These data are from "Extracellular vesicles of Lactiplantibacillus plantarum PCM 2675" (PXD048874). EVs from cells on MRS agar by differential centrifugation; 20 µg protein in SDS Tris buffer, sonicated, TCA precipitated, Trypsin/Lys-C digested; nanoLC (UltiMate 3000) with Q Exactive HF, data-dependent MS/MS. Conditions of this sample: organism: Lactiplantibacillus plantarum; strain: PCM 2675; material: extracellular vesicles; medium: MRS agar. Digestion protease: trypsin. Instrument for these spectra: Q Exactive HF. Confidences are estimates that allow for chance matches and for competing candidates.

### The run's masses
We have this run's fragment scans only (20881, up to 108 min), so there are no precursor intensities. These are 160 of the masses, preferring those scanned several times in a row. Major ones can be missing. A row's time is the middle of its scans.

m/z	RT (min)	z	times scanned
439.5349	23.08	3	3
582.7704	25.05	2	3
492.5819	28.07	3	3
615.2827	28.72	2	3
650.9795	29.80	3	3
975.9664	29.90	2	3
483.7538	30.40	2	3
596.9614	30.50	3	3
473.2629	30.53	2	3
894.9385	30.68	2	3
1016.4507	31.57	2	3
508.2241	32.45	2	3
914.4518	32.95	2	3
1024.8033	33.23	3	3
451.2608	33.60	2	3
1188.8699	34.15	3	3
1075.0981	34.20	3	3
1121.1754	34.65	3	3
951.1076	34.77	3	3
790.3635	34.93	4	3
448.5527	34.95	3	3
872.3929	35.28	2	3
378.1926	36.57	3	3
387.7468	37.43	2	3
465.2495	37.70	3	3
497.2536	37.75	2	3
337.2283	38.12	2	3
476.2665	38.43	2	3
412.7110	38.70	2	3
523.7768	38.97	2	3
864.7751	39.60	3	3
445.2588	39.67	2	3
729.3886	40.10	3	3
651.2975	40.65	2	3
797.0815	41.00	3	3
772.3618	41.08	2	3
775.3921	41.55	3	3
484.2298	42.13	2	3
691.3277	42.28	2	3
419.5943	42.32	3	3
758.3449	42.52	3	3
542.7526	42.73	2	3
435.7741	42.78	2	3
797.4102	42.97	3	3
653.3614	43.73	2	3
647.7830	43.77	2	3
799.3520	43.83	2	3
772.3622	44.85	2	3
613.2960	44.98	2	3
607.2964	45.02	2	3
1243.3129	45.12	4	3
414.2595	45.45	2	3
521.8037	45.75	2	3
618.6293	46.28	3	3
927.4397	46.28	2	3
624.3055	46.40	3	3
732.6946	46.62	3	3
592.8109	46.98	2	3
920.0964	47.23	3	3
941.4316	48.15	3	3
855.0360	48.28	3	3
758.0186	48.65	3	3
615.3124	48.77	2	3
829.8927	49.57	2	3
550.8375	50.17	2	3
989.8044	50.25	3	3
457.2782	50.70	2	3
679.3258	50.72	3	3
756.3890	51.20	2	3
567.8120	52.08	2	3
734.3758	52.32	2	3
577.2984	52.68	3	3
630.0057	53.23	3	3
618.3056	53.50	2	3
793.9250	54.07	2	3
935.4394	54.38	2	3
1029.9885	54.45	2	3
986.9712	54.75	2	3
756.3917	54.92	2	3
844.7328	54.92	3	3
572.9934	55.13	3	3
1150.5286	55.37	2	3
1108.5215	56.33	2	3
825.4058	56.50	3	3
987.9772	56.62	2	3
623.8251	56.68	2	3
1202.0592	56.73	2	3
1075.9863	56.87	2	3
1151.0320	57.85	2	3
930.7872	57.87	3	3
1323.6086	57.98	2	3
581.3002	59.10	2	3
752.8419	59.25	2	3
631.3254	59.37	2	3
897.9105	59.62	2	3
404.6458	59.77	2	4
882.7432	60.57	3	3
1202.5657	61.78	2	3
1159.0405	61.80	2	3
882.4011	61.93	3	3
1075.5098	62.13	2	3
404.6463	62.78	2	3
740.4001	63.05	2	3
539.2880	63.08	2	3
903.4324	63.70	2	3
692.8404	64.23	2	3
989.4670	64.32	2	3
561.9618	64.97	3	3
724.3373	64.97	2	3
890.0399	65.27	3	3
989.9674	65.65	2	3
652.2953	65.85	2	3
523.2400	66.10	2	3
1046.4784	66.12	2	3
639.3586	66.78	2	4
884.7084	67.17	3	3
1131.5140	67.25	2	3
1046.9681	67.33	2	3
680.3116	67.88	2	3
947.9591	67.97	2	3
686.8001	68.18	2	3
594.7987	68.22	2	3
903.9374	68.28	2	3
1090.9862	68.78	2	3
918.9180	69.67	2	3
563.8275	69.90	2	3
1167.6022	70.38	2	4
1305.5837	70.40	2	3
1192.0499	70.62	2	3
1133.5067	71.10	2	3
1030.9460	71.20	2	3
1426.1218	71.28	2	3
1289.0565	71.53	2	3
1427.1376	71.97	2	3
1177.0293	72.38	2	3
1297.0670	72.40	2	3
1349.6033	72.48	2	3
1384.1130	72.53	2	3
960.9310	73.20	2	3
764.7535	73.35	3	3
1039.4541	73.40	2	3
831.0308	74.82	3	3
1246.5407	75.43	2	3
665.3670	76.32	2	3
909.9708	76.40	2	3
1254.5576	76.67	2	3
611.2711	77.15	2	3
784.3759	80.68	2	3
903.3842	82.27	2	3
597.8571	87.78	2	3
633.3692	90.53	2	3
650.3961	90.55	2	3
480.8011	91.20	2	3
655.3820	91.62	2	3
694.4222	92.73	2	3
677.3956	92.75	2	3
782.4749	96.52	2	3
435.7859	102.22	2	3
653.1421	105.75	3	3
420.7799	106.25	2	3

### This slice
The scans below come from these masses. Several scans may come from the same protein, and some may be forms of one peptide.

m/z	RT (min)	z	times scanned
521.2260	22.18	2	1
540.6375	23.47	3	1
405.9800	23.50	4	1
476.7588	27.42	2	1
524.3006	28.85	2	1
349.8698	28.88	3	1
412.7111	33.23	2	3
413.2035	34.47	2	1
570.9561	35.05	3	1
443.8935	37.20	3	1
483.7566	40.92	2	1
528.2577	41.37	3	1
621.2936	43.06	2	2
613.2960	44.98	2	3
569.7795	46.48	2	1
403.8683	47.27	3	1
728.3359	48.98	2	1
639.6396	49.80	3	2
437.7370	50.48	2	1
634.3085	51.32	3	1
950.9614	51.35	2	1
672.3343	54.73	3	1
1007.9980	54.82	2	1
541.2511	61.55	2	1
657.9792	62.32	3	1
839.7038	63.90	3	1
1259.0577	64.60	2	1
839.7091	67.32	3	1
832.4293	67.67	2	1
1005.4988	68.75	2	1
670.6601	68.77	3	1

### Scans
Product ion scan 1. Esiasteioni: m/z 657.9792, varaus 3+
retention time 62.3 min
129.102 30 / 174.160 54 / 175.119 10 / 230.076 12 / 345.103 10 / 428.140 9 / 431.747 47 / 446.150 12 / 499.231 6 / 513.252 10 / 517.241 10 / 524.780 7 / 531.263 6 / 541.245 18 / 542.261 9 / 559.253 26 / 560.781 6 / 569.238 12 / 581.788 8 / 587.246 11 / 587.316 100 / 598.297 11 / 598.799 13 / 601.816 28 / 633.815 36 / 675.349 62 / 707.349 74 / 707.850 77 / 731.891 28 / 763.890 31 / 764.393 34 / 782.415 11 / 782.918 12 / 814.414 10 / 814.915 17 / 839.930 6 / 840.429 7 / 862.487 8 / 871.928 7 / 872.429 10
Annotation:
mz,ion
175.12,y1
230.08,b3
345.10,b4
428.14,b5-H2O
431.75,y7^2+
446.15,b5
524.78,y9^2+
598.30,y10^2+
598.80,y10^2+ isotope
601.82,y11-CH4SO^2+
633.82,y11^2+
675.35,y12-CH4SO^2+
707.35,y12^2+
707.85,y12^2+ isotope
731.89,y13-CH4SO^2+
763.89,y13^2+
764.39,y13^2+ isotope
782.42,y14-CH4SO^2+
782.92,y14-CH4SO^2+ isotope
814.41,y14^2+
814.92,y14^2+ isotope
839.93,y15-CH4SO^2+
840.43,y15-CH4SO^2+ isotope
862.49,y7
871.93,y15^2+
872.43,y15^2+ isotope
Hits:
1) GGDDTLFAM(ox)ADGVVRFER | confident

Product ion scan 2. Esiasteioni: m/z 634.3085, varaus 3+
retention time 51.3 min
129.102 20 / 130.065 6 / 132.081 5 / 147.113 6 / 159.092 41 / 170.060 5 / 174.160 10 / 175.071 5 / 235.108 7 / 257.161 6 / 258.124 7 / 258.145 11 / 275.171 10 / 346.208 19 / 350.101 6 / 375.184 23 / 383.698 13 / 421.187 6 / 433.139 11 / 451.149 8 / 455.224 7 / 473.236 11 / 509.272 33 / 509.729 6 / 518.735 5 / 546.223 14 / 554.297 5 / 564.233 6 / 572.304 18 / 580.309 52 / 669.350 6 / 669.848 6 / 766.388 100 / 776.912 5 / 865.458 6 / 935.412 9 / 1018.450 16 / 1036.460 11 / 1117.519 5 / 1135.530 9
Annotation:
mz,ion
129.10,y1-H2O
147.11,y1
159.09,W immonium
175.07,a2
235.11,internal-AY
257.16,y2-H2O
258.12,internal-WA
258.15,y2-NH3
275.17,y2
346.21,y3
350.10,b3
375.18,y6-NH3^2+
383.70,y6^2+
421.19,internal-WAY
433.14,b4-H2O
451.15,b4
509.27,y4
509.73,b10-H2O^2+
518.74,b10^2+
546.22,b5-H2O
564.23,b5
580.31,y5
669.35,y12^2+
669.85,y12^2+ isotope
766.39,y6
865.46,y7
935.41,b9
1018.45,b10-H2O
1036.46,b10
1117.52,b11-H2O
1135.53,b11
Hits:
1) DSM(ox)TIKAGDTVWAYAQK | confident

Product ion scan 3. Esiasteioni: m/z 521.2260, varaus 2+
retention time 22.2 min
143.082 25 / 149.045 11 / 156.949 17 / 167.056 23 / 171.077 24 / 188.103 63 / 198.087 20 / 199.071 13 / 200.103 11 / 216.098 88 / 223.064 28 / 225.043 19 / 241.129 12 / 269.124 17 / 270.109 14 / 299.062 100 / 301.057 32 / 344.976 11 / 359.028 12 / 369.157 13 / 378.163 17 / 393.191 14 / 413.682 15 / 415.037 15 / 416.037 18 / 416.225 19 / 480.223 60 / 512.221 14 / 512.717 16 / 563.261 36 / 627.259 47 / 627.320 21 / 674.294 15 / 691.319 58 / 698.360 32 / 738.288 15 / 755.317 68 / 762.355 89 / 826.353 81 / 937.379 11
Annotation:
mz,ion
188.10,a2
198.09,b2-H2O
199.07,b2-NH3
200.10,internal-AQ
216.10,b2
269.12,b3-H2O
270.11,b3-NH3
369.16,y6-H2O^2+
378.16,y6^2+
393.19,y3
413.68,y7^2+
416.23,y4-CH4SO
480.22,y4
512.22,precursor-H2O^2+
512.72,precursor-NH3^2+
563.26,y5-CH4SO
627.26,y5
691.32,y6-CH4SO
738.29,y6-NH3
755.32,y6
762.36,y7-CH4SO
826.35,y7
Hits:
1) NTAQM(ox)SAM(ox)R | confident

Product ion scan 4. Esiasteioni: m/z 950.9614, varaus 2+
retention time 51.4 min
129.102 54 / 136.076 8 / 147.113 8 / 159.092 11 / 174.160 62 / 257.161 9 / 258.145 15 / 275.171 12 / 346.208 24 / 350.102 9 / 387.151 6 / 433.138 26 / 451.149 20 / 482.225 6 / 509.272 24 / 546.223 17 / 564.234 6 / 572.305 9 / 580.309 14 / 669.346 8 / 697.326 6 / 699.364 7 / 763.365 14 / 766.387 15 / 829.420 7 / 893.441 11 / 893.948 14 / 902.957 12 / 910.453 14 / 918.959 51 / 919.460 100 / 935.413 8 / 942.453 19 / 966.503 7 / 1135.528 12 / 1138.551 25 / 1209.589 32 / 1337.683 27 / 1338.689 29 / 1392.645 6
Same neutral mass as scan 2, at another charge and at about the same time. Recurring here: that scan's b11, y1, y2, y3, y4, y5, y6 and y12^2+.
Annotation:
mz,ion
129.10,y1-H2O
136.08,Y immonium
147.11,y1
159.09,W immonium
257.16,y2-H2O
258.15,y2-NH3
275.17,y2
346.21,y3
350.10,b3
387.15,b4-CH4SO
433.14,b4-H2O
451.15,b4
509.27,y4
546.22,b5-H2O
564.23,b5
580.31,y5
669.35,y12^2+
699.36,b7-CH4SO
763.37,b7
766.39,y6
893.44,y16^2+
893.95,y16^2+ isotope
918.96,precursor-CH4SO^2+
919.46,precursor-CH4SO^2+ isotope
935.41,b9
942.45,precursor-NH3^2+
966.50,y8
1135.53,b11
1138.55,y10
1209.59,y11
1337.68,y12
1338.69,y12 isotope
1392.65,b13
Hits:
1) DSM(ox)TIKAGDTVWAYAQK | confident

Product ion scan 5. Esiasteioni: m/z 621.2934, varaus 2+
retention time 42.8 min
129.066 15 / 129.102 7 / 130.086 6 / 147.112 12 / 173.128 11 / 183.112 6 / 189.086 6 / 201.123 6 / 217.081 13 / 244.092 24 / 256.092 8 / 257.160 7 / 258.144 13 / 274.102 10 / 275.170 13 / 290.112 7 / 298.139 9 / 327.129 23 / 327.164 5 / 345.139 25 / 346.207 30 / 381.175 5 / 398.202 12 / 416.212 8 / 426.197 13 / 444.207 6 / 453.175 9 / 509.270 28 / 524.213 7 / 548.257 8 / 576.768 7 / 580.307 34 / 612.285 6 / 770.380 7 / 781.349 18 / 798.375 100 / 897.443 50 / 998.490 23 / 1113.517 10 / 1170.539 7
Relative to scan 2, the neutral mass is about 659.33 Da lighter. Shared peaks include that scan's y1, y2, y3, y4 and y5.
Annotation:
mz,ion
129.07,b2
129.10,y1-H2O
130.09,y1-NH3
147.11,y1
173.13,internal-TV-CO
183.11,internal-TV-H2O
189.09,internal-DT-CO
201.12,internal-TV
217.08,internal-DT
244.09,b3
256.09,internal-GDT-H2O
257.16,y2-H2O
258.14,y2-NH3
274.10,internal-GDT
275.17,y2
290.11,internal-W(diox)A
327.13,b4-H2O
345.14,b4
346.21,y3
416.21,a5
426.20,b5-H2O
444.21,b5
453.18,internal-W(diox)AY
509.27,y4
524.21,internal-W(diox)AYA
548.26,y9-H2O^2+
576.77,y10-H2O^2+
580.31,y5
612.29,precursor-H2O^2+
781.35,y6-NH3
798.38,y6
897.44,y7
998.49,y8
1113.52,y9
1170.54,y10
Hits:
1) AGDTVW(diox)AYAQK | probable

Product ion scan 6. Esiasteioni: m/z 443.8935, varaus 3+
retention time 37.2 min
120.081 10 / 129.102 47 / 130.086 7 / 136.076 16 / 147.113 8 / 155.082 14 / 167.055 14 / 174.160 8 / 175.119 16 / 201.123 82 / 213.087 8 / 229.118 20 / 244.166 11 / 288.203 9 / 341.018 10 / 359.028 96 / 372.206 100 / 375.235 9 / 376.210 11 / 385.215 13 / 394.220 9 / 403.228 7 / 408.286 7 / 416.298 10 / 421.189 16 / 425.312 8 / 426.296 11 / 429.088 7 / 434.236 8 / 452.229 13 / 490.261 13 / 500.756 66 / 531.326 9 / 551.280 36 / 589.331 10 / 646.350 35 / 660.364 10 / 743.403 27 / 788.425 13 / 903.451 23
Annotation:
mz,ion
175.12,y1
201.12,a2
229.12,b2
288.20,y2
416.30,y3
452.23,y7^2+
500.76,y8^2+
531.33,y4
551.28,y9^2+
660.36,y5
788.43,y6
903.45,y7
Hits:
1) DLTPDQEDKIR | confident

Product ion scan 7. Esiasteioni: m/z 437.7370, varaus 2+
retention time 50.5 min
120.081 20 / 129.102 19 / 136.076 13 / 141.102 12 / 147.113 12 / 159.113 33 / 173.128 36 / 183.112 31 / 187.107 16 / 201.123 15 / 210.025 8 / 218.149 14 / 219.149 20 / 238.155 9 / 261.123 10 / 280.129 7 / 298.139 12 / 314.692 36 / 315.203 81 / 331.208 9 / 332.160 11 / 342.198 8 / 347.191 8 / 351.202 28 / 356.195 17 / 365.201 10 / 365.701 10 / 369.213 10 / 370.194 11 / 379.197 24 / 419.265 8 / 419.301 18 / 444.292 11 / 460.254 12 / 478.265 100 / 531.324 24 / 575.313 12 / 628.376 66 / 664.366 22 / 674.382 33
Annotation:
mz,ion
129.10,y1-H2O
136.08,Y immonium
147.11,y1
183.11,a2
201.12,y2-NH3
218.15,y2
280.13,b3-H2O
298.14,b3
315.20,y3
332.16,internal-YPA
379.20,b4-H2O
460.25,y4-H2O
478.27,y4
664.37,y6
Hits:
1) (pyro)-QVSVYPAK | confident

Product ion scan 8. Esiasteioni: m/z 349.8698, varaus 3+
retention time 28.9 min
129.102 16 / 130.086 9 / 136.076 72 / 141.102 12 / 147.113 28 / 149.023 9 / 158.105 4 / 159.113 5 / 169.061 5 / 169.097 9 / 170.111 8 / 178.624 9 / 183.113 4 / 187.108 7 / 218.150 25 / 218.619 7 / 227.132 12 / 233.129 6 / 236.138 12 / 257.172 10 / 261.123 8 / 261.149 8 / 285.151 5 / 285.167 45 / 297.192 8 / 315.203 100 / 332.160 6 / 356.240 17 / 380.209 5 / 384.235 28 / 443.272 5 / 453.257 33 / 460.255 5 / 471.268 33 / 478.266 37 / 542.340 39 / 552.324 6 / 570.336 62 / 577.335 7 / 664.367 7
Compared with scan 7, this peptide measures about 173.13 Da heavier. Shared peaks include that scan's y1, y2, y3, y4 and y6. Shifted by that mass: that scan's b3 to 471.27 (b4 here).
Annotation:
mz,ion
129.10,y1-H2O
130.09,y1-NH3
136.08,Y immonium
141.10,internal-PA-CO
147.11,y1
158.11,y3^2+
159.11,internal-VS-CO
169.10,internal-PA
187.11,internal-VS
218.15,y2
227.13,b4-H2O^2+
233.13,internal-YP-CO
236.14,b4^2+
257.17,a2
261.12,internal-YP
285.17,b2
297.19,y3-H2O
315.20,y3
332.16,internal-YPA
356.24,a3
384.24,b3
443.27,a4
453.26,b4-H2O
460.26,y4-H2O
471.27,b4
478.27,y4
542.34,a5
552.32,b5-H2O
570.34,b5
577.34,y5
664.37,y6
Hits:
1) RQVSVYPAK | confident

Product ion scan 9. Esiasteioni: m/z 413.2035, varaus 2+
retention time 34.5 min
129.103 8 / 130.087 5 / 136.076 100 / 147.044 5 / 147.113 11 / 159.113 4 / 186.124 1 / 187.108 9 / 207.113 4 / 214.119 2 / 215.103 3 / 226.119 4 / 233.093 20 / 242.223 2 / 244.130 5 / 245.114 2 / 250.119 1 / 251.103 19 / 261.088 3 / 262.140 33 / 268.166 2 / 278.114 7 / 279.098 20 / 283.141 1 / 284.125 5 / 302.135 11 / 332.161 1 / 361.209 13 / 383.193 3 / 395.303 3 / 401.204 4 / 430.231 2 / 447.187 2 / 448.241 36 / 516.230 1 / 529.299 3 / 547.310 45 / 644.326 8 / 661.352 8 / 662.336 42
Annotation:
mz,ion
129.10,y1-H2O
130.09,y1-NH3
136.08,Y immonium
147.11,y1
159.11,internal-VS-CO
187.11,internal-VS
215.10,internal-N(deam)V
244.13,y2-H2O
245.11,y2-NH3
251.10,a2
261.09,b2-H2O
262.14,y2
279.10,b2
284.13,internal-N(deam)VS-H2O
302.14,internal-N(deam)VS
361.21,y3
401.20,internal-N(deam)VSV
430.23,y4-H2O
447.19,b4-H2O
448.24,y4
529.30,y5-H2O
547.31,y5
644.33,y6-H2O
662.34,y6
Hits:
1) YN(deam)VSVDK | confident

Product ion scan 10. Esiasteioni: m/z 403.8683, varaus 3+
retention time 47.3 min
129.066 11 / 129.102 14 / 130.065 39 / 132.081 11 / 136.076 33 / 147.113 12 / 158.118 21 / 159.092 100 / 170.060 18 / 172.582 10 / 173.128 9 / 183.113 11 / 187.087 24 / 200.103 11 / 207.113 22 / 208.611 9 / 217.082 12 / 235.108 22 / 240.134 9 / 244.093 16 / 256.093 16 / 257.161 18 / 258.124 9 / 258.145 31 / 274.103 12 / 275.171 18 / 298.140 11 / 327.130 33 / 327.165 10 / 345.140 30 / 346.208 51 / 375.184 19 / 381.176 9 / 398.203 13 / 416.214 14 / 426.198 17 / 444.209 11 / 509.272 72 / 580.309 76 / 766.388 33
Compared with scan 5, the neutral mass is about 31.99 Da lighter. Shared peaks include scan 5's b3, b4, b5, y1, y2, y3, y4 and y5. Shifted by that mass: that scan's y6 to 766.39.
Annotation:
mz,ion
129.07,b2
129.10,y1-H2O
136.08,Y immonium
147.11,y1
159.09,W immonium
200.10,internal-AQ
207.11,internal-AY-CO
217.08,internal-DT
235.11,internal-AY
244.09,b3
256.09,internal-GDT-H2O
257.16,y2-H2O
258.12,internal-WA
258.15,y2-NH3
274.10,internal-GDT
275.17,y2
327.13,b4-H2O
345.14,b4
346.21,y3
375.18,y6-NH3^2+
416.21,a5
426.20,b5-H2O
444.21,b5
509.27,y4
580.31,y5
766.39,y6
Hits:
1) AGDTVWAYAQK | confident

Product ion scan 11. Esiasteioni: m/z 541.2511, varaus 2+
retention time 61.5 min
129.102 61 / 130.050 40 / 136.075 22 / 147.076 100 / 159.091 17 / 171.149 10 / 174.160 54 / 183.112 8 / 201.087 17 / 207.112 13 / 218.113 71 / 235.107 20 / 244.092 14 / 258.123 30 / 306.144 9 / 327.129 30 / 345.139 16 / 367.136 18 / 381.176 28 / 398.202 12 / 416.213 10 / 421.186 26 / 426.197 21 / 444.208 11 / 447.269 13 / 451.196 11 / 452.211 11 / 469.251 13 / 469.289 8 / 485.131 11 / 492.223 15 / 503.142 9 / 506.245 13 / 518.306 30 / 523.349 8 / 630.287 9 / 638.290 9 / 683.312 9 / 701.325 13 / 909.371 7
Compared with scan 10, this peptide measures about 128.10 Da lighter. The peaks in common include that scan's b3, b4 and b5. Moved by the same mass: scan 10's y2 to 147.08 (y1 here), y3 to 218.11 (y2 here), y4 to 381.18 (y3 here), y5 to 452.21 (y4 here), y6 to 638.29 (y5 here).
Annotation:
mz,ion
130.05,y1-NH3
136.08,Y immonium
147.08,y1
159.09,W immonium
201.09,y2-NH3
207.11,internal-AY-CO
218.11,y2
235.11,internal-AY
244.09,b3
258.12,internal-WA
306.14,internal-AYA
327.13,b4-H2O
345.14,b4
381.18,y3
416.21,a5
421.19,internal-WAY
426.20,b5-H2O
444.21,b5
452.21,y4
492.22,internal-WAYA
630.29,b6
638.29,y5
683.31,b7-H2O
701.33,b7
Hits:
1) AGDTVWAYAQ | confident

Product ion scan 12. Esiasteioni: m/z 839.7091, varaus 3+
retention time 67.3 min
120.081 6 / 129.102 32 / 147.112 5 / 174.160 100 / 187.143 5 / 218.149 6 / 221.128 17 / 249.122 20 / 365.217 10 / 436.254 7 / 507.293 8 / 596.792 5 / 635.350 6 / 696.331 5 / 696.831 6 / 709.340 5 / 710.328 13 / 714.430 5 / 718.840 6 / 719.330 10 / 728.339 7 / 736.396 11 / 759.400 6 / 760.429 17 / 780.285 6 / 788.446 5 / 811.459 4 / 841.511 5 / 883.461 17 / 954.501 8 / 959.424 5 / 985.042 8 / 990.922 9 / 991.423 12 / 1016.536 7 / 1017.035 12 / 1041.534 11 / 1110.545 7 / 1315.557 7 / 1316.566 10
Annotation:
mz,ion
120.08,F immonium
129.10,y1-H2O
147.11,y1
218.15,y2
365.22,y3
436.25,y4
507.29,y5
635.35,y6
736.40,y7
780.29,internal-PYEQM(ox)D
883.46,y8
954.50,y9
990.92,y17^2+
991.42,y17^2+ isotope
1041.53,y10
1315.56,b11
1316.57,b11 isotope
Hits:
1) TYLGTPYEQM(ox)DC(cam)SAFTQAAFAK as its M+1 isotope | confident

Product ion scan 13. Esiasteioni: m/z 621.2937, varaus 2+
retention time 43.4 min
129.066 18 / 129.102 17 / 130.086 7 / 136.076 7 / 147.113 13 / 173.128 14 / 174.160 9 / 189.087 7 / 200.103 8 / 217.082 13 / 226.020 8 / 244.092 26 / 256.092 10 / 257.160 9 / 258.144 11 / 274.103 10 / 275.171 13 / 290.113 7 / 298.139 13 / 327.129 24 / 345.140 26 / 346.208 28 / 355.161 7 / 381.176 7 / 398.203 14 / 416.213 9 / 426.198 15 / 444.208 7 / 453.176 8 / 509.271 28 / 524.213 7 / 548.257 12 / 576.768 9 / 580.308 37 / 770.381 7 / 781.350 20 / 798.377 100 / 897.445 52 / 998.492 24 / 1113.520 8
Same precursor as scan 5. Shared peaks include scan 5's y2, y3, y4, y5, y6, y7, y8 and y9.
Annotation:
mz,ion
129.07,b2
129.10,y1-H2O
130.09,y1-NH3
136.08,Y immonium
147.11,y1
189.09,internal-DT-CO
200.10,internal-AQ
217.08,internal-DT
244.09,b3
256.09,internal-GDT-H2O
257.16,y2-H2O
258.14,y2-NH3
274.10,internal-GDT
275.17,y2
290.11,internal-W(diox)A
327.13,b4-H2O
345.14,b4
346.21,y3
416.21,a5
426.20,b5-H2O
444.21,b5
453.18,internal-W(diox)AY
509.27,y4
524.21,internal-W(diox)AYA
548.26,y9-H2O^2+
576.77,y10-H2O^2+
580.31,y5
781.35,y6-NH3
798.38,y6
897.45,y7
998.49,y8
1113.52,y9
Hits:
1) AGDTVW(diox)AYAQK | probable

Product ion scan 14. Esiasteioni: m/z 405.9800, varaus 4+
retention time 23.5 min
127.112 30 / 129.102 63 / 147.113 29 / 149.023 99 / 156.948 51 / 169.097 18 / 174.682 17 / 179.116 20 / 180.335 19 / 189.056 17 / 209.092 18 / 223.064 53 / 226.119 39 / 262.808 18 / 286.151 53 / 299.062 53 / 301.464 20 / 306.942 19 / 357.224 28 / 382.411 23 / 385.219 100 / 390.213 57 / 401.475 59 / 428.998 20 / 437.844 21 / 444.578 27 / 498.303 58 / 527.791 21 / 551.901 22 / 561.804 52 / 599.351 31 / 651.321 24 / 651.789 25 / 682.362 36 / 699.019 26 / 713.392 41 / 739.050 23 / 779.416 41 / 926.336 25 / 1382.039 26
Annotation:
mz,ion
129.10,y1-H2O
147.11,y1
169.10,internal-PA
286.15,b2
357.22,a3
385.22,b3
390.21,y8^2+
401.48,precursor-NH3^4+
444.58,b12^3+
498.30,b4
561.80,y11^2+
599.35,b5
682.36,y7
713.39,b6
779.42,y8
Hits:
1) REVLTNKPAQGHAAK as its M+1 isotope | confident

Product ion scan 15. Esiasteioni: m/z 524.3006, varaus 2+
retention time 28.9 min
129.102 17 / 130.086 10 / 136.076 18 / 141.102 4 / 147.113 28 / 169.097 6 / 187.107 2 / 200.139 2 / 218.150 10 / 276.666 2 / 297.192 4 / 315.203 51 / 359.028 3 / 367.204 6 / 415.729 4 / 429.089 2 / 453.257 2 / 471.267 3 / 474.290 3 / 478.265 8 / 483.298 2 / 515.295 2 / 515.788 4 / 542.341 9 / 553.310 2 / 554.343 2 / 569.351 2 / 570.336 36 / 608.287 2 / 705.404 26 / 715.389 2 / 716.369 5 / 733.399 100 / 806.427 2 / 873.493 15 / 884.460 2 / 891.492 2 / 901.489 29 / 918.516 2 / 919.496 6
Same neutral mass as scan 8, at another charge and at about the same time. Shared peaks include that scan's b4, b5, y1, y2, y3 and y4.
Annotation:
mz,ion
129.10,y1-H2O
130.09,y1-NH3
136.08,Y immonium
141.10,internal-PA-CO
147.11,y1
169.10,internal-PA
187.11,internal-VS
200.14,y2-H2O
218.15,y2
276.67,b5-H2O^2+
297.19,y3-H2O
315.20,y3
367.20,b6^2+
415.73,b7^2+
453.26,b4-H2O
471.27,b4
478.27,y4
515.30,precursor-H2O^2+
515.79,precursor-NH3^2+
542.34,a5
553.31,b5-NH3
570.34,b5
705.40,a6
715.39,b6-H2O
716.37,b6-NH3
733.40,b6
873.49,a8
884.46,b8-NH3
891.49,y8
901.49,b8
Hits:
1) RQVSVYPAK | confident

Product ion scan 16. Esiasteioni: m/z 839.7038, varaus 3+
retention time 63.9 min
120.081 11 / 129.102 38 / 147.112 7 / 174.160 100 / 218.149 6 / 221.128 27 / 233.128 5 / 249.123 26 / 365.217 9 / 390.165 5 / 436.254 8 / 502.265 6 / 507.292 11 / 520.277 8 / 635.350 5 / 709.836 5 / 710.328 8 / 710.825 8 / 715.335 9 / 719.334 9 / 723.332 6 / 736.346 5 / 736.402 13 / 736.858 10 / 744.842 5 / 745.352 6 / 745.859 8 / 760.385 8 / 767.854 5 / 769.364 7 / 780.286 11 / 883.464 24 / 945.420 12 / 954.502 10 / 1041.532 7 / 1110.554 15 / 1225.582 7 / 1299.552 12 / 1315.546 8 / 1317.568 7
Annotation:
mz,ion
120.08,F immonium
129.10,y1-H2O
147.11,y1
218.15,y2
365.22,y3
390.17,internal-PYE
436.25,y4
507.29,y5
635.35,y6
736.40,y7
883.46,y8
954.50,y9
1041.53,y10
1299.55,y12-NH3
Hits:
1) TYLGTPYEQ(deam)M(ox)DC(cam)SAFTQAAFAK | possible
2) TYLGTPYEQM(ox)DC(cam)SAFTQAAFAK as its M+1 isotope | unlikely

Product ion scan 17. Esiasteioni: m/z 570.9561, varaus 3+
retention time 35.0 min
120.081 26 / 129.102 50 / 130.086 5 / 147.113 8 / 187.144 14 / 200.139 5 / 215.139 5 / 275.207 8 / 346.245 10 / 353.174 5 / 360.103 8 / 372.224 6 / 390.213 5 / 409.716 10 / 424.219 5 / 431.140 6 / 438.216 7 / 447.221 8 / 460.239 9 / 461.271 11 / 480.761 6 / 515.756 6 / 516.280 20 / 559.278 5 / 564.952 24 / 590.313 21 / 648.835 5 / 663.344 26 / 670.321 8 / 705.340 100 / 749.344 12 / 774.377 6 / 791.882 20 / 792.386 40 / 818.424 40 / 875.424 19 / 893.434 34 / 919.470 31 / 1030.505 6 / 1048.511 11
Annotation:
mz,ion
120.08,F immonium
129.10,y1-H2O
130.09,y1-NH3
147.11,y1
187.14,internal-TI-CO
200.14,internal-AK
215.14,internal-TI
275.21,y2
346.25,y3
353.17,y6^2+
360.10,internal-DED
372.22,b4
409.72,y7^2+
431.14,internal-DEDA
438.22,b9-H2O^2+
447.22,b9^2+
460.24,y8^2+
461.27,y4
515.76,y9-H2O^2+
516.28,b6
564.95,precursor-H2O^3+
590.31,y5
663.34,b7
670.32,y12^2+
705.34,y6
774.38,b8-H2O
791.88,y15^2+
792.39,b8
818.42,y7
875.42,b9-H2O
893.43,b9
919.47,y8
1030.51,y9-H2O
1048.51,y9
Hits:
1) KSGVSGFETIDEDAKK | confident

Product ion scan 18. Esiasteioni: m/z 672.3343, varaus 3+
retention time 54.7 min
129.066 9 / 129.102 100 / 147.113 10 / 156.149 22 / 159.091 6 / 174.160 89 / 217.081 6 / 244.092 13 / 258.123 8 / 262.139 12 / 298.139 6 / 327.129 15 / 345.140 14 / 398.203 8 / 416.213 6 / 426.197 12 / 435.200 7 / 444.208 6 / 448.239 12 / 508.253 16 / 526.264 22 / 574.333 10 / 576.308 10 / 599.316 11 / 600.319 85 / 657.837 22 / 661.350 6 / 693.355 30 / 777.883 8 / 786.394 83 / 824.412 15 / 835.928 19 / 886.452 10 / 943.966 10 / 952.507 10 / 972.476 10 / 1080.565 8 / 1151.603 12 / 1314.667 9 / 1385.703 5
Against scan 10, the neutral mass is about 805.40 Da heavier. The peaks in common include scan 10's b2, b3, b4, b5 and y1. Shifted by that mass: scan 10's y2 to 1080.57 (y9 here), y3 to 1151.60 (y10 here), y4 to 1314.67 (y11 here), y5 to 1385.70 (y12 here).
Annotation:
mz,ion
129.07,b2
129.10,y1-H2O
147.11,y1
159.09,W immonium
217.08,internal-DT
244.09,b3
258.12,internal-WA
262.14,y2
327.13,b4-H2O
345.14,b4
416.21,a5
426.20,b5-H2O
444.21,b5
448.24,y4
576.31,y10^2+
657.84,y11^2+
661.35,y6
693.36,y12^2+
777.88,y13-NH3^2+
786.39,y13^2+
824.41,y7
835.93,y14^2+
886.45,y15^2+
943.97,y16^2+
952.51,y8
972.48,y17^2+
1080.57,y9
1151.60,y10
1314.67,y11
1385.70,y12
Hits:
1) AGDTVWAYAQKYNVSVDK | confident

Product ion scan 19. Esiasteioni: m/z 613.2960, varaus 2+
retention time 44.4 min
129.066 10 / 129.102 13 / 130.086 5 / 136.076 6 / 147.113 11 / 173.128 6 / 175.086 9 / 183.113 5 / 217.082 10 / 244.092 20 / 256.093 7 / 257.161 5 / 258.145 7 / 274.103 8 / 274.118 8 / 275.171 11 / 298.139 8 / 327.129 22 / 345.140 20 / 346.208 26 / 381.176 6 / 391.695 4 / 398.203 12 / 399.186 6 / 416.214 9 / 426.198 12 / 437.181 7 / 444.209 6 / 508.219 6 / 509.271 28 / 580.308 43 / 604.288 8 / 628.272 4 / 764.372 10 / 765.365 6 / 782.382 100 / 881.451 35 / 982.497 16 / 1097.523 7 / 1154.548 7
Annotation:
mz,ion
129.07,b2
129.10,y1-H2O
130.09,y1-NH3
136.08,Y immonium
147.11,y1
217.08,internal-DT
244.09,b3
256.09,internal-GDT-H2O
257.16,y2-H2O
258.15,y2-NH3
274.10,internal-GDT
275.17,y2
327.13,b4-H2O
345.14,b4
391.70,y6^2+
416.21,a5
426.20,b5-H2O
444.21,b5
508.22,internal-WAYS
604.29,precursor-H2O^2+
764.37,y6-H2O
782.38,y6
881.45,y7
982.50,y8
1097.52,y9
1154.55,y10
Hits:
1) AGDTVWAYSQK | confident

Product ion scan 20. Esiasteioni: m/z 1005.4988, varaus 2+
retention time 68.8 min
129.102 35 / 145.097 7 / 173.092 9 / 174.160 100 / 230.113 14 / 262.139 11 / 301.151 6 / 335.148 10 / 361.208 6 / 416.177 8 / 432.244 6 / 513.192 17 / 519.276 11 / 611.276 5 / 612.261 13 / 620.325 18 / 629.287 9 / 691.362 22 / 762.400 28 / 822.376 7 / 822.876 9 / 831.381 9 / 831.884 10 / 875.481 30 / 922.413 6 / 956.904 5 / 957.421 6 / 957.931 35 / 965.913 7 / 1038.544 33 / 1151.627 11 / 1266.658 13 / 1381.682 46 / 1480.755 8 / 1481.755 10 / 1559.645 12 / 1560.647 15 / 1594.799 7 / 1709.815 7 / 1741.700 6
Annotation:
mz,ion
129.10,y1-H2O
145.10,a2
173.09,b2
230.11,b3
262.14,y2
301.15,b4
361.21,y3
416.18,b5
432.24,y4
513.19,b6-NH3
519.28,y5
611.28,b7-H2O
612.26,b7-NH3
620.33,y6
629.29,b7
691.36,y7
762.40,y8
875.48,y9
1038.54,y10
1151.63,y11
1266.66,y12
1381.68,y13
1480.76,y14
1481.76,y14 isotope
1594.80,y15
1709.82,y16
Hits:
1) TAGADNVDDLYLAATSAVDK | probable

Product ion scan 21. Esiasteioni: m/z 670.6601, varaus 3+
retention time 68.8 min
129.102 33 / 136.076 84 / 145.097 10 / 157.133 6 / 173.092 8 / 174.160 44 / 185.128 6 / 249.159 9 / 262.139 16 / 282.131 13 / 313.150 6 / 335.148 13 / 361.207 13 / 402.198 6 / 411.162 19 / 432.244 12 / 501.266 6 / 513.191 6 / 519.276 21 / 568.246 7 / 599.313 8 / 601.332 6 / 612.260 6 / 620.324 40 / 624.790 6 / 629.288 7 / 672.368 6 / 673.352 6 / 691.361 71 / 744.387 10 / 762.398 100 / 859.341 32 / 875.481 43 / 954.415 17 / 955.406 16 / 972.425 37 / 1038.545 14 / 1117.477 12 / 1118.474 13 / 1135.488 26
The same neutral mass as scan 20, in a different charge state and at about the same time. Shared peaks include scan 20's y3, y4, y5, y6, y7, y8, y9 and y10.
Annotation:
mz,ion
129.10,y1-H2O
136.08,Y immonium
145.10,a2
157.13,internal-LA-CO
173.09,b2
185.13,internal-LA
262.14,y2
361.21,y3
432.24,y4
501.27,y5-H2O
513.19,b6-NH3
519.28,y5
612.26,b7-NH3
620.32,y6
629.29,b7
673.35,y7-H2O
691.36,y7
744.39,y8-H2O
762.40,y8
859.34,b9
875.48,y9
954.42,b10-H2O
955.41,b10-NH3
972.43,b10
1038.55,y10
1117.48,b11-H2O
1118.47,b11-H2O isotope
1135.49,b11
Hits:
1) TAGADNVDDLYLAATSAVDK | confident

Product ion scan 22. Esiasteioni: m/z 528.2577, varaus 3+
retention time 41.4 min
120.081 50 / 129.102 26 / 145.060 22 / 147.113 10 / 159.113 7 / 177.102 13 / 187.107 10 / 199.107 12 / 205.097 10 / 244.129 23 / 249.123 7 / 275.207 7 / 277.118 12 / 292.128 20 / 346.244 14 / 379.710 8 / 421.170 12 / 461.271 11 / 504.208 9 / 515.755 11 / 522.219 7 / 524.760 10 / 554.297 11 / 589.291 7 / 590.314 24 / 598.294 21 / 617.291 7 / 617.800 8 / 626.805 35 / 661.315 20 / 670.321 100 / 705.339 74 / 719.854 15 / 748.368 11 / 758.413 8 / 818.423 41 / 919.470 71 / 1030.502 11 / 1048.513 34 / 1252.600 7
Against scan 17, this peptide measures about 128.10 Da lighter. The peaks in common include scan 17's y3, y4, y5, y6, y7, y8, y9 and y12^2+. Shifted by that mass: scan 17's b4 to 244.13 (b3 here).
Annotation:
mz,ion
120.08,F immonium
129.10,y1-H2O
145.06,b2
147.11,y1
159.11,internal-VS-CO
177.10,internal-GF-CO
187.11,internal-VS
205.10,internal-GF
244.13,b3
249.12,internal-FE-CO
275.21,y2
277.12,internal-FE
292.13,internal-SGF
346.24,y3
421.17,internal-SGFE
461.27,y4
515.76,y9-H2O^2+
524.76,y9^2+
589.29,y10-H2O^2+
590.31,y5
598.29,y10^2+
617.80,y11-H2O^2+
626.81,y11^2+
661.32,y12-H2O^2+
670.32,y12^2+
705.34,y6
719.85,y13^2+
748.37,y14^2+
818.42,y7
919.47,y8
1030.50,y9-H2O
1048.51,y9
1252.60,y11
Hits:
1) SGVSGFETIDEDAKK | confident

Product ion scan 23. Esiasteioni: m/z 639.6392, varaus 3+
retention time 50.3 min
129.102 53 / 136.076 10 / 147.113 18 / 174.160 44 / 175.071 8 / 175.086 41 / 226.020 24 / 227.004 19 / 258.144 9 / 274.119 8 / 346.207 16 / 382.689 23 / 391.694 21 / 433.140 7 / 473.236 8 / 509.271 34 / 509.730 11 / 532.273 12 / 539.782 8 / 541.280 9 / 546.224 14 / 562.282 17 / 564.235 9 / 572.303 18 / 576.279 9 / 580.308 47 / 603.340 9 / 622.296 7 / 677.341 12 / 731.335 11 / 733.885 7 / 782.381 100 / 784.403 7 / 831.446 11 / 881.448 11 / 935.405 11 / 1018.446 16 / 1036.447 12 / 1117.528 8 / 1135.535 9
Compared with scan 19, the neutral mass is about 691.32 Da heavier. The peaks in common include scan 19's y1, y6, y6^2+ and y7. Moved by the same mass: scan 19's b3 to 935.41 (b9 here), b4 to 1036.45 (b10 here), b5 to 1135.54 (b11 here).
Annotation:
mz,ion
129.10,y1-H2O
136.08,Y immonium
147.11,y1
175.07,a2
258.14,y2-NH3
382.69,y6-H2O^2+
391.69,y6^2+
433.14,b4-H2O
509.73,b10-H2O^2+
546.22,b5-H2O
564.24,b5
677.34,y12^2+
733.89,y13^2+
782.38,y6
784.40,y14^2+
881.45,y7
935.41,b9
1018.45,b10-H2O
1036.45,b10
1117.53,b11-H2O
1135.54,b11
Hits:
1) DSM(ox)TIKAGDTVWAYSQK | probable

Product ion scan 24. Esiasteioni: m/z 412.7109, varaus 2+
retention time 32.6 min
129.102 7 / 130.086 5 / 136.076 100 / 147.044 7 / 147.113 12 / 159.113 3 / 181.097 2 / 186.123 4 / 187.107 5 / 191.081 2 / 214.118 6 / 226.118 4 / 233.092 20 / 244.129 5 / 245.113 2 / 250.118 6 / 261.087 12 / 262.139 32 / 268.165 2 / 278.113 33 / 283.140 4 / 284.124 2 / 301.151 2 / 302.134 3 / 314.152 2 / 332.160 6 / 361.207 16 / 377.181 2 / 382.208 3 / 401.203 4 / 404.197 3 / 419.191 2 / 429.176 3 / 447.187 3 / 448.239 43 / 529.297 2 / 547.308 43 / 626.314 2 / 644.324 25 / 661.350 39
Relative to scan 9, this peptide measures about 0.99 Da lighter. Recurring here: scan 9's y1, y2, y3, y4 and y5. Moved by the same mass: scan 9's b2 to 278.11, y6 to 661.35.
Annotation:
mz,ion
129.10,y1-H2O
130.09,y1-NH3
136.08,Y immonium
147.11,y1
159.11,internal-VS-CO
186.12,internal-NV-CO
187.11,internal-VS
214.12,internal-NV
244.13,y2-H2O
245.11,y2-NH3
250.12,a2
261.09,b2-NH3
262.14,y2
278.11,b2
283.14,internal-NVS-H2O
284.12,internal-SVD-H2O
301.15,internal-NVS
302.13,internal-SVD
361.21,y3
377.18,b3
401.20,internal-VSVD
404.20,precursor-NH3^2+
447.19,b4-NH3
448.24,y4
529.30,y5-H2O
547.31,y5
644.32,y6-NH3
661.35,y6
Hits:
1) YNVSVDK | confident

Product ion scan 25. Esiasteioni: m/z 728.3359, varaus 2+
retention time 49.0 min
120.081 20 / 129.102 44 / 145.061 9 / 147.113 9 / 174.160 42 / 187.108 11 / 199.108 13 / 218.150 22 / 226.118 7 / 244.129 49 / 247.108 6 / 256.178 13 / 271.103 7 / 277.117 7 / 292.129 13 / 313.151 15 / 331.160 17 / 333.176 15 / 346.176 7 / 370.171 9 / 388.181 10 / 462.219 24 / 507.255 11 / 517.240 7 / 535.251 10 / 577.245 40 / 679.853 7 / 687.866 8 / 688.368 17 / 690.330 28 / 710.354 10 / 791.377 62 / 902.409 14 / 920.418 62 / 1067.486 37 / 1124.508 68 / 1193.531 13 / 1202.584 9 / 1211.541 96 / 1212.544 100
Annotation:
mz,ion
120.08,F immonium
129.10,y1-H2O
145.06,b2
147.11,y1
187.11,internal-VS
218.15,y2
226.12,b3-H2O
244.13,b3
277.12,internal-FE
292.13,internal-SGF
313.15,b4-H2O
331.16,b4
333.18,y3
370.17,b5-H2O
388.18,b5
462.22,y4
507.26,a6
517.24,b6-H2O
535.25,b6
577.25,y5
690.33,y6
791.38,y7
902.41,y8-H2O
920.42,y8
1067.49,y9
1124.51,y10
1193.53,y11-H2O
1211.54,y11
1212.54,y11 isotope
Hits:
1) SGVSGFETIDEDAK as its M+1 isotope | confident

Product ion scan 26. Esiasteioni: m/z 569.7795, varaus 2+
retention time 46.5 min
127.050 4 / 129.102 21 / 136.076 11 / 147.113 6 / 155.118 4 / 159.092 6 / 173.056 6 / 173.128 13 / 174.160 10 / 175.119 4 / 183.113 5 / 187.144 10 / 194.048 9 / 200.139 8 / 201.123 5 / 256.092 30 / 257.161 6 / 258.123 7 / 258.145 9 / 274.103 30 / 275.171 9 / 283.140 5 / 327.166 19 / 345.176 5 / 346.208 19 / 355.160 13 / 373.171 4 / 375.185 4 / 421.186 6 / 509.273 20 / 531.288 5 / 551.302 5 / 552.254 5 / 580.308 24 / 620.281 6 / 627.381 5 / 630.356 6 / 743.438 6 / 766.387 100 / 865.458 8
Against scan 10, this peptide measures about 71.04 Da lighter. Shared peaks include scan 10's y1, y2, y3, y4, y5 and y6. Moved by the same mass: that scan's b3 to 173.06 (b2 here), b4 to 274.10 (b3 here), b5 to 373.17 (b4 here).
Annotation:
mz,ion
129.10,y1-H2O
136.08,Y immonium
147.11,y1
159.09,W immonium
173.06,b2
173.13,internal-TV-CO
183.11,internal-TV-H2O
201.12,internal-TV
256.09,b3-H2O
257.16,y2-H2O
258.12,internal-WA
258.15,y2-NH3
274.10,b3
275.17,y2
345.18,a4
346.21,y3
355.16,b4-H2O
373.17,b4
375.19,y6-NH3^2+
421.19,internal-WAY
509.27,y4
580.31,y5
766.39,y6
865.46,y7
Hits:
1) GDTVWAYAQK | confident

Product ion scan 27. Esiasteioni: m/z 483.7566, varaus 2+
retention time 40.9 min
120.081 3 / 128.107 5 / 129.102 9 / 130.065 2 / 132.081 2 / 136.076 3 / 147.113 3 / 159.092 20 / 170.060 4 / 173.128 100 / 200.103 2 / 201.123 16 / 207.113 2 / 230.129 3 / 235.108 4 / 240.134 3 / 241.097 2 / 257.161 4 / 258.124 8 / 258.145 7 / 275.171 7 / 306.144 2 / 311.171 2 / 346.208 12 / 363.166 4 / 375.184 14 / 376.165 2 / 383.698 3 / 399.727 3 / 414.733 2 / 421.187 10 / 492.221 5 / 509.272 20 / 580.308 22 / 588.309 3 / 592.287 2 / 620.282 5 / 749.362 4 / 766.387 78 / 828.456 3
Compared with scan 26, this peptide measures about 172.05 Da lighter. The peaks in common include that scan's y1, y2, y3, y4, y5 and y6. Shifted by that mass: scan 26's b4 to 201.12 (b2 here).
Annotation:
mz,ion
129.10,y1-H2O
136.08,Y immonium
147.11,y1
159.09,W immonium
173.13,a2
200.10,internal-AQ
201.12,b2
207.11,internal-AY-CO
230.13,internal-WA-CO
235.11,internal-AY
257.16,y2-H2O
258.12,internal-WA
258.15,y2-NH3
275.17,y2
306.14,internal-AYA
346.21,y3
363.17,internal-YAQ
375.18,y6-NH3^2+
383.70,y6^2+
421.19,internal-WAY
492.22,internal-WAYA
509.27,y4
580.31,y5
749.36,y6-NH3
766.39,y6
Hits:
1) TVWAYAQK | confident

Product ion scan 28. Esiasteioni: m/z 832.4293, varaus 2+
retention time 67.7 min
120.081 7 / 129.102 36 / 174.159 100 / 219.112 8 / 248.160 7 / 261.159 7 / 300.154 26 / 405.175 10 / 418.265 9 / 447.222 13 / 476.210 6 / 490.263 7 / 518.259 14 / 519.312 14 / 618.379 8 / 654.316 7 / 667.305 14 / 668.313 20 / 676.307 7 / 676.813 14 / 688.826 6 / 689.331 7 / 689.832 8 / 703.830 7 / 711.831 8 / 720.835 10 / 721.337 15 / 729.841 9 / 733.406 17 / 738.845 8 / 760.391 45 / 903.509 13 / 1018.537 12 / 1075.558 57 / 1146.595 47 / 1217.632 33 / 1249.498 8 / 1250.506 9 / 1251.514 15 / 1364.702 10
Annotation:
mz,ion
120.08,F immonium
129.10,y1-H2O
219.11,internal-FA
248.16,y2
261.16,internal-IF
300.15,b3
418.27,y4
447.22,b4
490.26,a5
518.26,b5
519.31,y5
618.38,y6
733.41,y7
903.51,y9
1018.54,y10
1075.56,y11
1146.60,y12
1217.63,y13
1364.70,y14
Hits:
1) ADIFAAGDAVDVTGITK | confident

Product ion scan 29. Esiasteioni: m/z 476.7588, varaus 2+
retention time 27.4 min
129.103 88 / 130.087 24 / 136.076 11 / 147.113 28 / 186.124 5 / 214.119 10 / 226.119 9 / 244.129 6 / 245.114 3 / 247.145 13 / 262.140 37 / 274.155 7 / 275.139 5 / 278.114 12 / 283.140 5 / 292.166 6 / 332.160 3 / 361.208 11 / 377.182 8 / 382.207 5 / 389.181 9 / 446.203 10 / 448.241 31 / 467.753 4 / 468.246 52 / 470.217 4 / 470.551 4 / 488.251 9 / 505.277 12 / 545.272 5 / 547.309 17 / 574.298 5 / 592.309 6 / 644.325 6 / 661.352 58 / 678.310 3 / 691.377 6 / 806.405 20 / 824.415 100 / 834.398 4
Against scan 24, the neutral mass is about 128.10 Da heavier. Shared peaks include that scan's y1, y2, y3, y4, y5 and y6. Shifted by that mass: scan 24's b3 to 505.28 (b4 here).
Annotation:
mz,ion
129.10,y1-H2O
130.09,y1-NH3
136.08,Y immonium
147.11,y1
186.12,internal-NV-CO
214.12,internal-NV
244.13,y2-H2O
245.11,y2-NH3
262.14,y2
274.16,y5^2+
275.14,b2-NH3
278.11,internal-YN
292.17,b2
361.21,y3
377.18,internal-YNV
389.18,b3-NH3
448.24,y4
467.75,precursor-H2O^2+
468.25,precursor-NH3^2+
488.25,b4-NH3
505.28,b4
547.31,y5
574.30,b5-H2O
592.31,b5
644.33,y6-NH3
661.35,y6
691.38,b6
806.41,b7
824.42,y7
Hits:
1) KYNVSVDK | confident

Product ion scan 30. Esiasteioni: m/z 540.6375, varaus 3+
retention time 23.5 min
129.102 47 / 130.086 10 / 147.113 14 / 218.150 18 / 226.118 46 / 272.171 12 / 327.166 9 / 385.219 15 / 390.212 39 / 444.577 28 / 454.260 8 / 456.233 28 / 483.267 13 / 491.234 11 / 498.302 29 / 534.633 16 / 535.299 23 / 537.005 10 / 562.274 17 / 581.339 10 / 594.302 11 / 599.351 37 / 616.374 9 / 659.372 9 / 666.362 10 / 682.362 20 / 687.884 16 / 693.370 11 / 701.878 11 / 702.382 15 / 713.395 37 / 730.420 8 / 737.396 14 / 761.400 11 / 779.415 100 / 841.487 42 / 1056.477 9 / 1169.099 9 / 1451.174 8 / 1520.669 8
Annotation:
mz,ion
129.10,y1-H2O
130.09,y1-NH3
147.11,y1
218.15,y2
385.22,b3
390.21,y8^2+
454.26,y9^2+
483.27,y5
491.23,internal-PAQGH
498.30,b4
534.63,precursor-H2O^3+
562.27,internal-PAQGHA
581.34,b5-H2O
594.30,y6-NH3
599.35,b5
659.37,y13-NH3^2+
666.36,b12^2+
682.36,y7
693.37,b13-NH3^2+
701.88,b13^2+
702.38,b13^2+ isotope
713.40,b6
737.40,b14^2+
779.42,y8
841.49,b7
Hits:
1) REVLTNKPAQGHAAK | confident

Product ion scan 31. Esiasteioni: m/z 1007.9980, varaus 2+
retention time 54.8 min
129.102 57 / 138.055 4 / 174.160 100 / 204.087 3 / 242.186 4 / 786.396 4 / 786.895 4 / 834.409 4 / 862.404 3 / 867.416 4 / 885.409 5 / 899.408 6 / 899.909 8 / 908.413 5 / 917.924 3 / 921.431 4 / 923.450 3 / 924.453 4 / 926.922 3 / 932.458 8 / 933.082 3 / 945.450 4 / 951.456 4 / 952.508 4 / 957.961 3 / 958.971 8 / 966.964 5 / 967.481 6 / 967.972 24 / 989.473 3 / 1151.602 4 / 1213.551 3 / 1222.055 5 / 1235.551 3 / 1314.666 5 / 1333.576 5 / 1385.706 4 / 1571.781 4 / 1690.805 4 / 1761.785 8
The same neutral mass as scan 18, in a different charge state and at about the same time. Recurring here: scan 18's y8, y10, y11, y12 and y13^2+.
Annotation:
mz,ion
129.10,y1-H2O
786.40,y13^2+
786.90,y13^2+ isotope
952.51,y8
1151.60,y10
1314.67,y11
1385.71,y12
1571.78,y13
Hits:
1) AGDTVWAYAQKYNVSVDK | probable

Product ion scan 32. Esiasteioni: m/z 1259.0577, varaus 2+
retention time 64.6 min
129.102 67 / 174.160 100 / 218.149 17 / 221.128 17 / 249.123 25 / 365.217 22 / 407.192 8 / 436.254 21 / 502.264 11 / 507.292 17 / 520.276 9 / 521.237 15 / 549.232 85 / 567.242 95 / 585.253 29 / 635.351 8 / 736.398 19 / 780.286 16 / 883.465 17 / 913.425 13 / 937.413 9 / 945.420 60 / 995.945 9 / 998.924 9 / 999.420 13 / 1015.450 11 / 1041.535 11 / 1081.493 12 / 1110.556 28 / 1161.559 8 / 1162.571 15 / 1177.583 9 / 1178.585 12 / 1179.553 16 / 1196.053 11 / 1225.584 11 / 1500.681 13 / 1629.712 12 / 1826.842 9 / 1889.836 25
Annotation:
mz,ion
129.10,y1-H2O
218.15,y2
365.22,y3
436.25,y4
507.29,y5
635.35,y6
736.40,y7
883.47,y8
1041.54,y10
Hits:
1) TYLGTPYEQM(ox)DC(cam)SAFTQAAFAK as its M+1 isotope | probable

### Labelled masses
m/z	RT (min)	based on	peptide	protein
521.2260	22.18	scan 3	NTAQM(ox)SAM(ox)R	rpsT
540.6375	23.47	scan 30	REVLTNKPAQGHAAK	rplC
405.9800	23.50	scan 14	REVLTNKPAQGHAAK as its M+1 isotope	rplC
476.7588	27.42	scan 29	KYNVSVDK	Gamma-D-glutamyl-meso-diaminopimelate peptidase (A0A1E3KWC1)
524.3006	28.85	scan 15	RQVSVYPAK	rpmA
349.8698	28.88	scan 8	RQVSVYPAK	rpmA
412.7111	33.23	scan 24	YNVSVDK	Gamma-D-glutamyl-meso-diaminopimelate peptidase (A0A1E3KWC1)
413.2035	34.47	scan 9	YN(deam)VSVDK	Gamma-D-glutamyl-meso-diaminopimelate peptidase (A0A1E3KWC1)
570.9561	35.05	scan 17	KSGVSGFETIDEDAKK	Uncharacterized protein (A0AAP5PST8)
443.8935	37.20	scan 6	DLTPDQEDKIR	rpsM
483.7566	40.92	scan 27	TVWAYAQK	Gamma-D-glutamyl-meso-diaminopimelate peptidase (A0A1E3KWC1)
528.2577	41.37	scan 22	SGVSGFETIDEDAKK	Uncharacterized protein (A0AAP5PST8)
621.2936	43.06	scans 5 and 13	AGDTVW(diox)AYAQK	Gamma-D-glutamyl-meso-diaminopimelate peptidase (A0A1E3KWC1)
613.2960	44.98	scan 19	AGDTVWAYSQK	a variant or close relative of Gamma-D-glutamyl-meso-diaminopimelate peptidase (A0A1E3KWC1)
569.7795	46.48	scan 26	GDTVWAYAQK	Gamma-D-glutamyl-meso-diaminopimelate peptidase (A0A1E3KWC1)
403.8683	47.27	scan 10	AGDTVWAYAQK	Gamma-D-glutamyl-meso-diaminopimelate peptidase (A0A1E3KWC1)
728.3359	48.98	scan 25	SGVSGFETIDEDAK as its M+1 isotope	Uncharacterized protein (A0AAP5PST8)
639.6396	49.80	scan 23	DSM(ox)TIKAGDTVWAYSQK	a variant or close relative of Gamma-D-glutamyl-meso-diaminopimelate peptidase (A0A1E3KWC1)
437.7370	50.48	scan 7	(pyro)-QVSVYPAK	rpmA
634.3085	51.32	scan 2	DSM(ox)TIKAGDTVWAYAQK	Gamma-D-glutamyl-meso-diaminopimelate peptidase (A0A1E3KWC1)
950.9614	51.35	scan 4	DSM(ox)TIKAGDTVWAYAQK	Gamma-D-glutamyl-meso-diaminopimelate peptidase (A0A1E3KWC1)
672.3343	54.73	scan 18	AGDTVWAYAQKYNVSVDK	Gamma-D-glutamyl-meso-diaminopimelate peptidase (A0A1E3KWC1)
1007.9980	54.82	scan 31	AGDTVWAYAQKYNVSVDK	Gamma-D-glutamyl-meso-diaminopimelate peptidase (A0A1E3KWC1)
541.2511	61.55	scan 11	AGDTVWAYAQ	Gamma-D-glutamyl-meso-diaminopimelate peptidase (A0A1E3KWC1)
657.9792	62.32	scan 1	GGDDTLFAM(ox)ADGVVRFER	rpmA
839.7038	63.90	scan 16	TYLGTPYEQ(deam)M(ox)DC(cam)SAFTQAAFAK (uncertain)	a variant or close relative of Gamma-D-glutamyl-meso-diaminopimelate peptidase (A0A1E3KWC1)
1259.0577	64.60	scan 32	TYLGTPYEQM(ox)DC(cam)SAFTQAAFAK as its M+1 isotope	a variant or close relative of Gamma-D-glutamyl-meso-diaminopimelate peptidase (A0A1E3KWC1)
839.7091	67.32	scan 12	TYLGTPYEQM(ox)DC(cam)SAFTQAAFAK as its M+1 isotope	a variant or close relative of Gamma-D-glutamyl-meso-diaminopimelate peptidase (A0A1E3KWC1)
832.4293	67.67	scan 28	ADIFAAGDAVDVTGITK	rplC
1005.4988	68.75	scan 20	TAGADNVDDLYLAATSAVDK	rpsT
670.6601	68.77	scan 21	TAGADNVDDLYLAATSAVDK	rpsT

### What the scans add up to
- Scans 1, 7, 8 and 15: 3 peptides of Large ribosomal subunit protein bL27 (rpmA, Q88WN3, Lactiplantibacillus plantarum). These scans cover residues 61-78 and 84-92 of its 92 residues.
- Scans 2, 4, 5, 9, 10, 11, 12, 13, 16, 18, 19, 23, 24, 26, 27, 29, 31 and 32: 11 peptides of Gamma-D-glutamyl-meso-diaminopimelate peptidase (LPJSA22_03060, A0A1E3KWC1, Lactiplantibacillus plantarum) or of its close relatives.
- Scans 3, 20 and 21: 2 peptides of Small ribosomal subunit protein bS20 (rpsT, Q88VD4, Lactiplantibacillus plantarum). These scans cover residues 21-29 and 40-59 of its 84 residues.
- Scans 14, 28 and 30: 2 peptides of Large ribosomal subunit protein uL3 (rplC, Q88XY6, Lactiplantibacillus plantarum). These scans cover residues 58-72 and 100-116 of its 209 residues.
- Scans 17, 22 and 25: 3 peptides of Uncharacterized protein (RI536_05905, A0AAP5PST8, Lactiplantibacillus pentosus). These scans cover residues 28-43 of its 47 residues.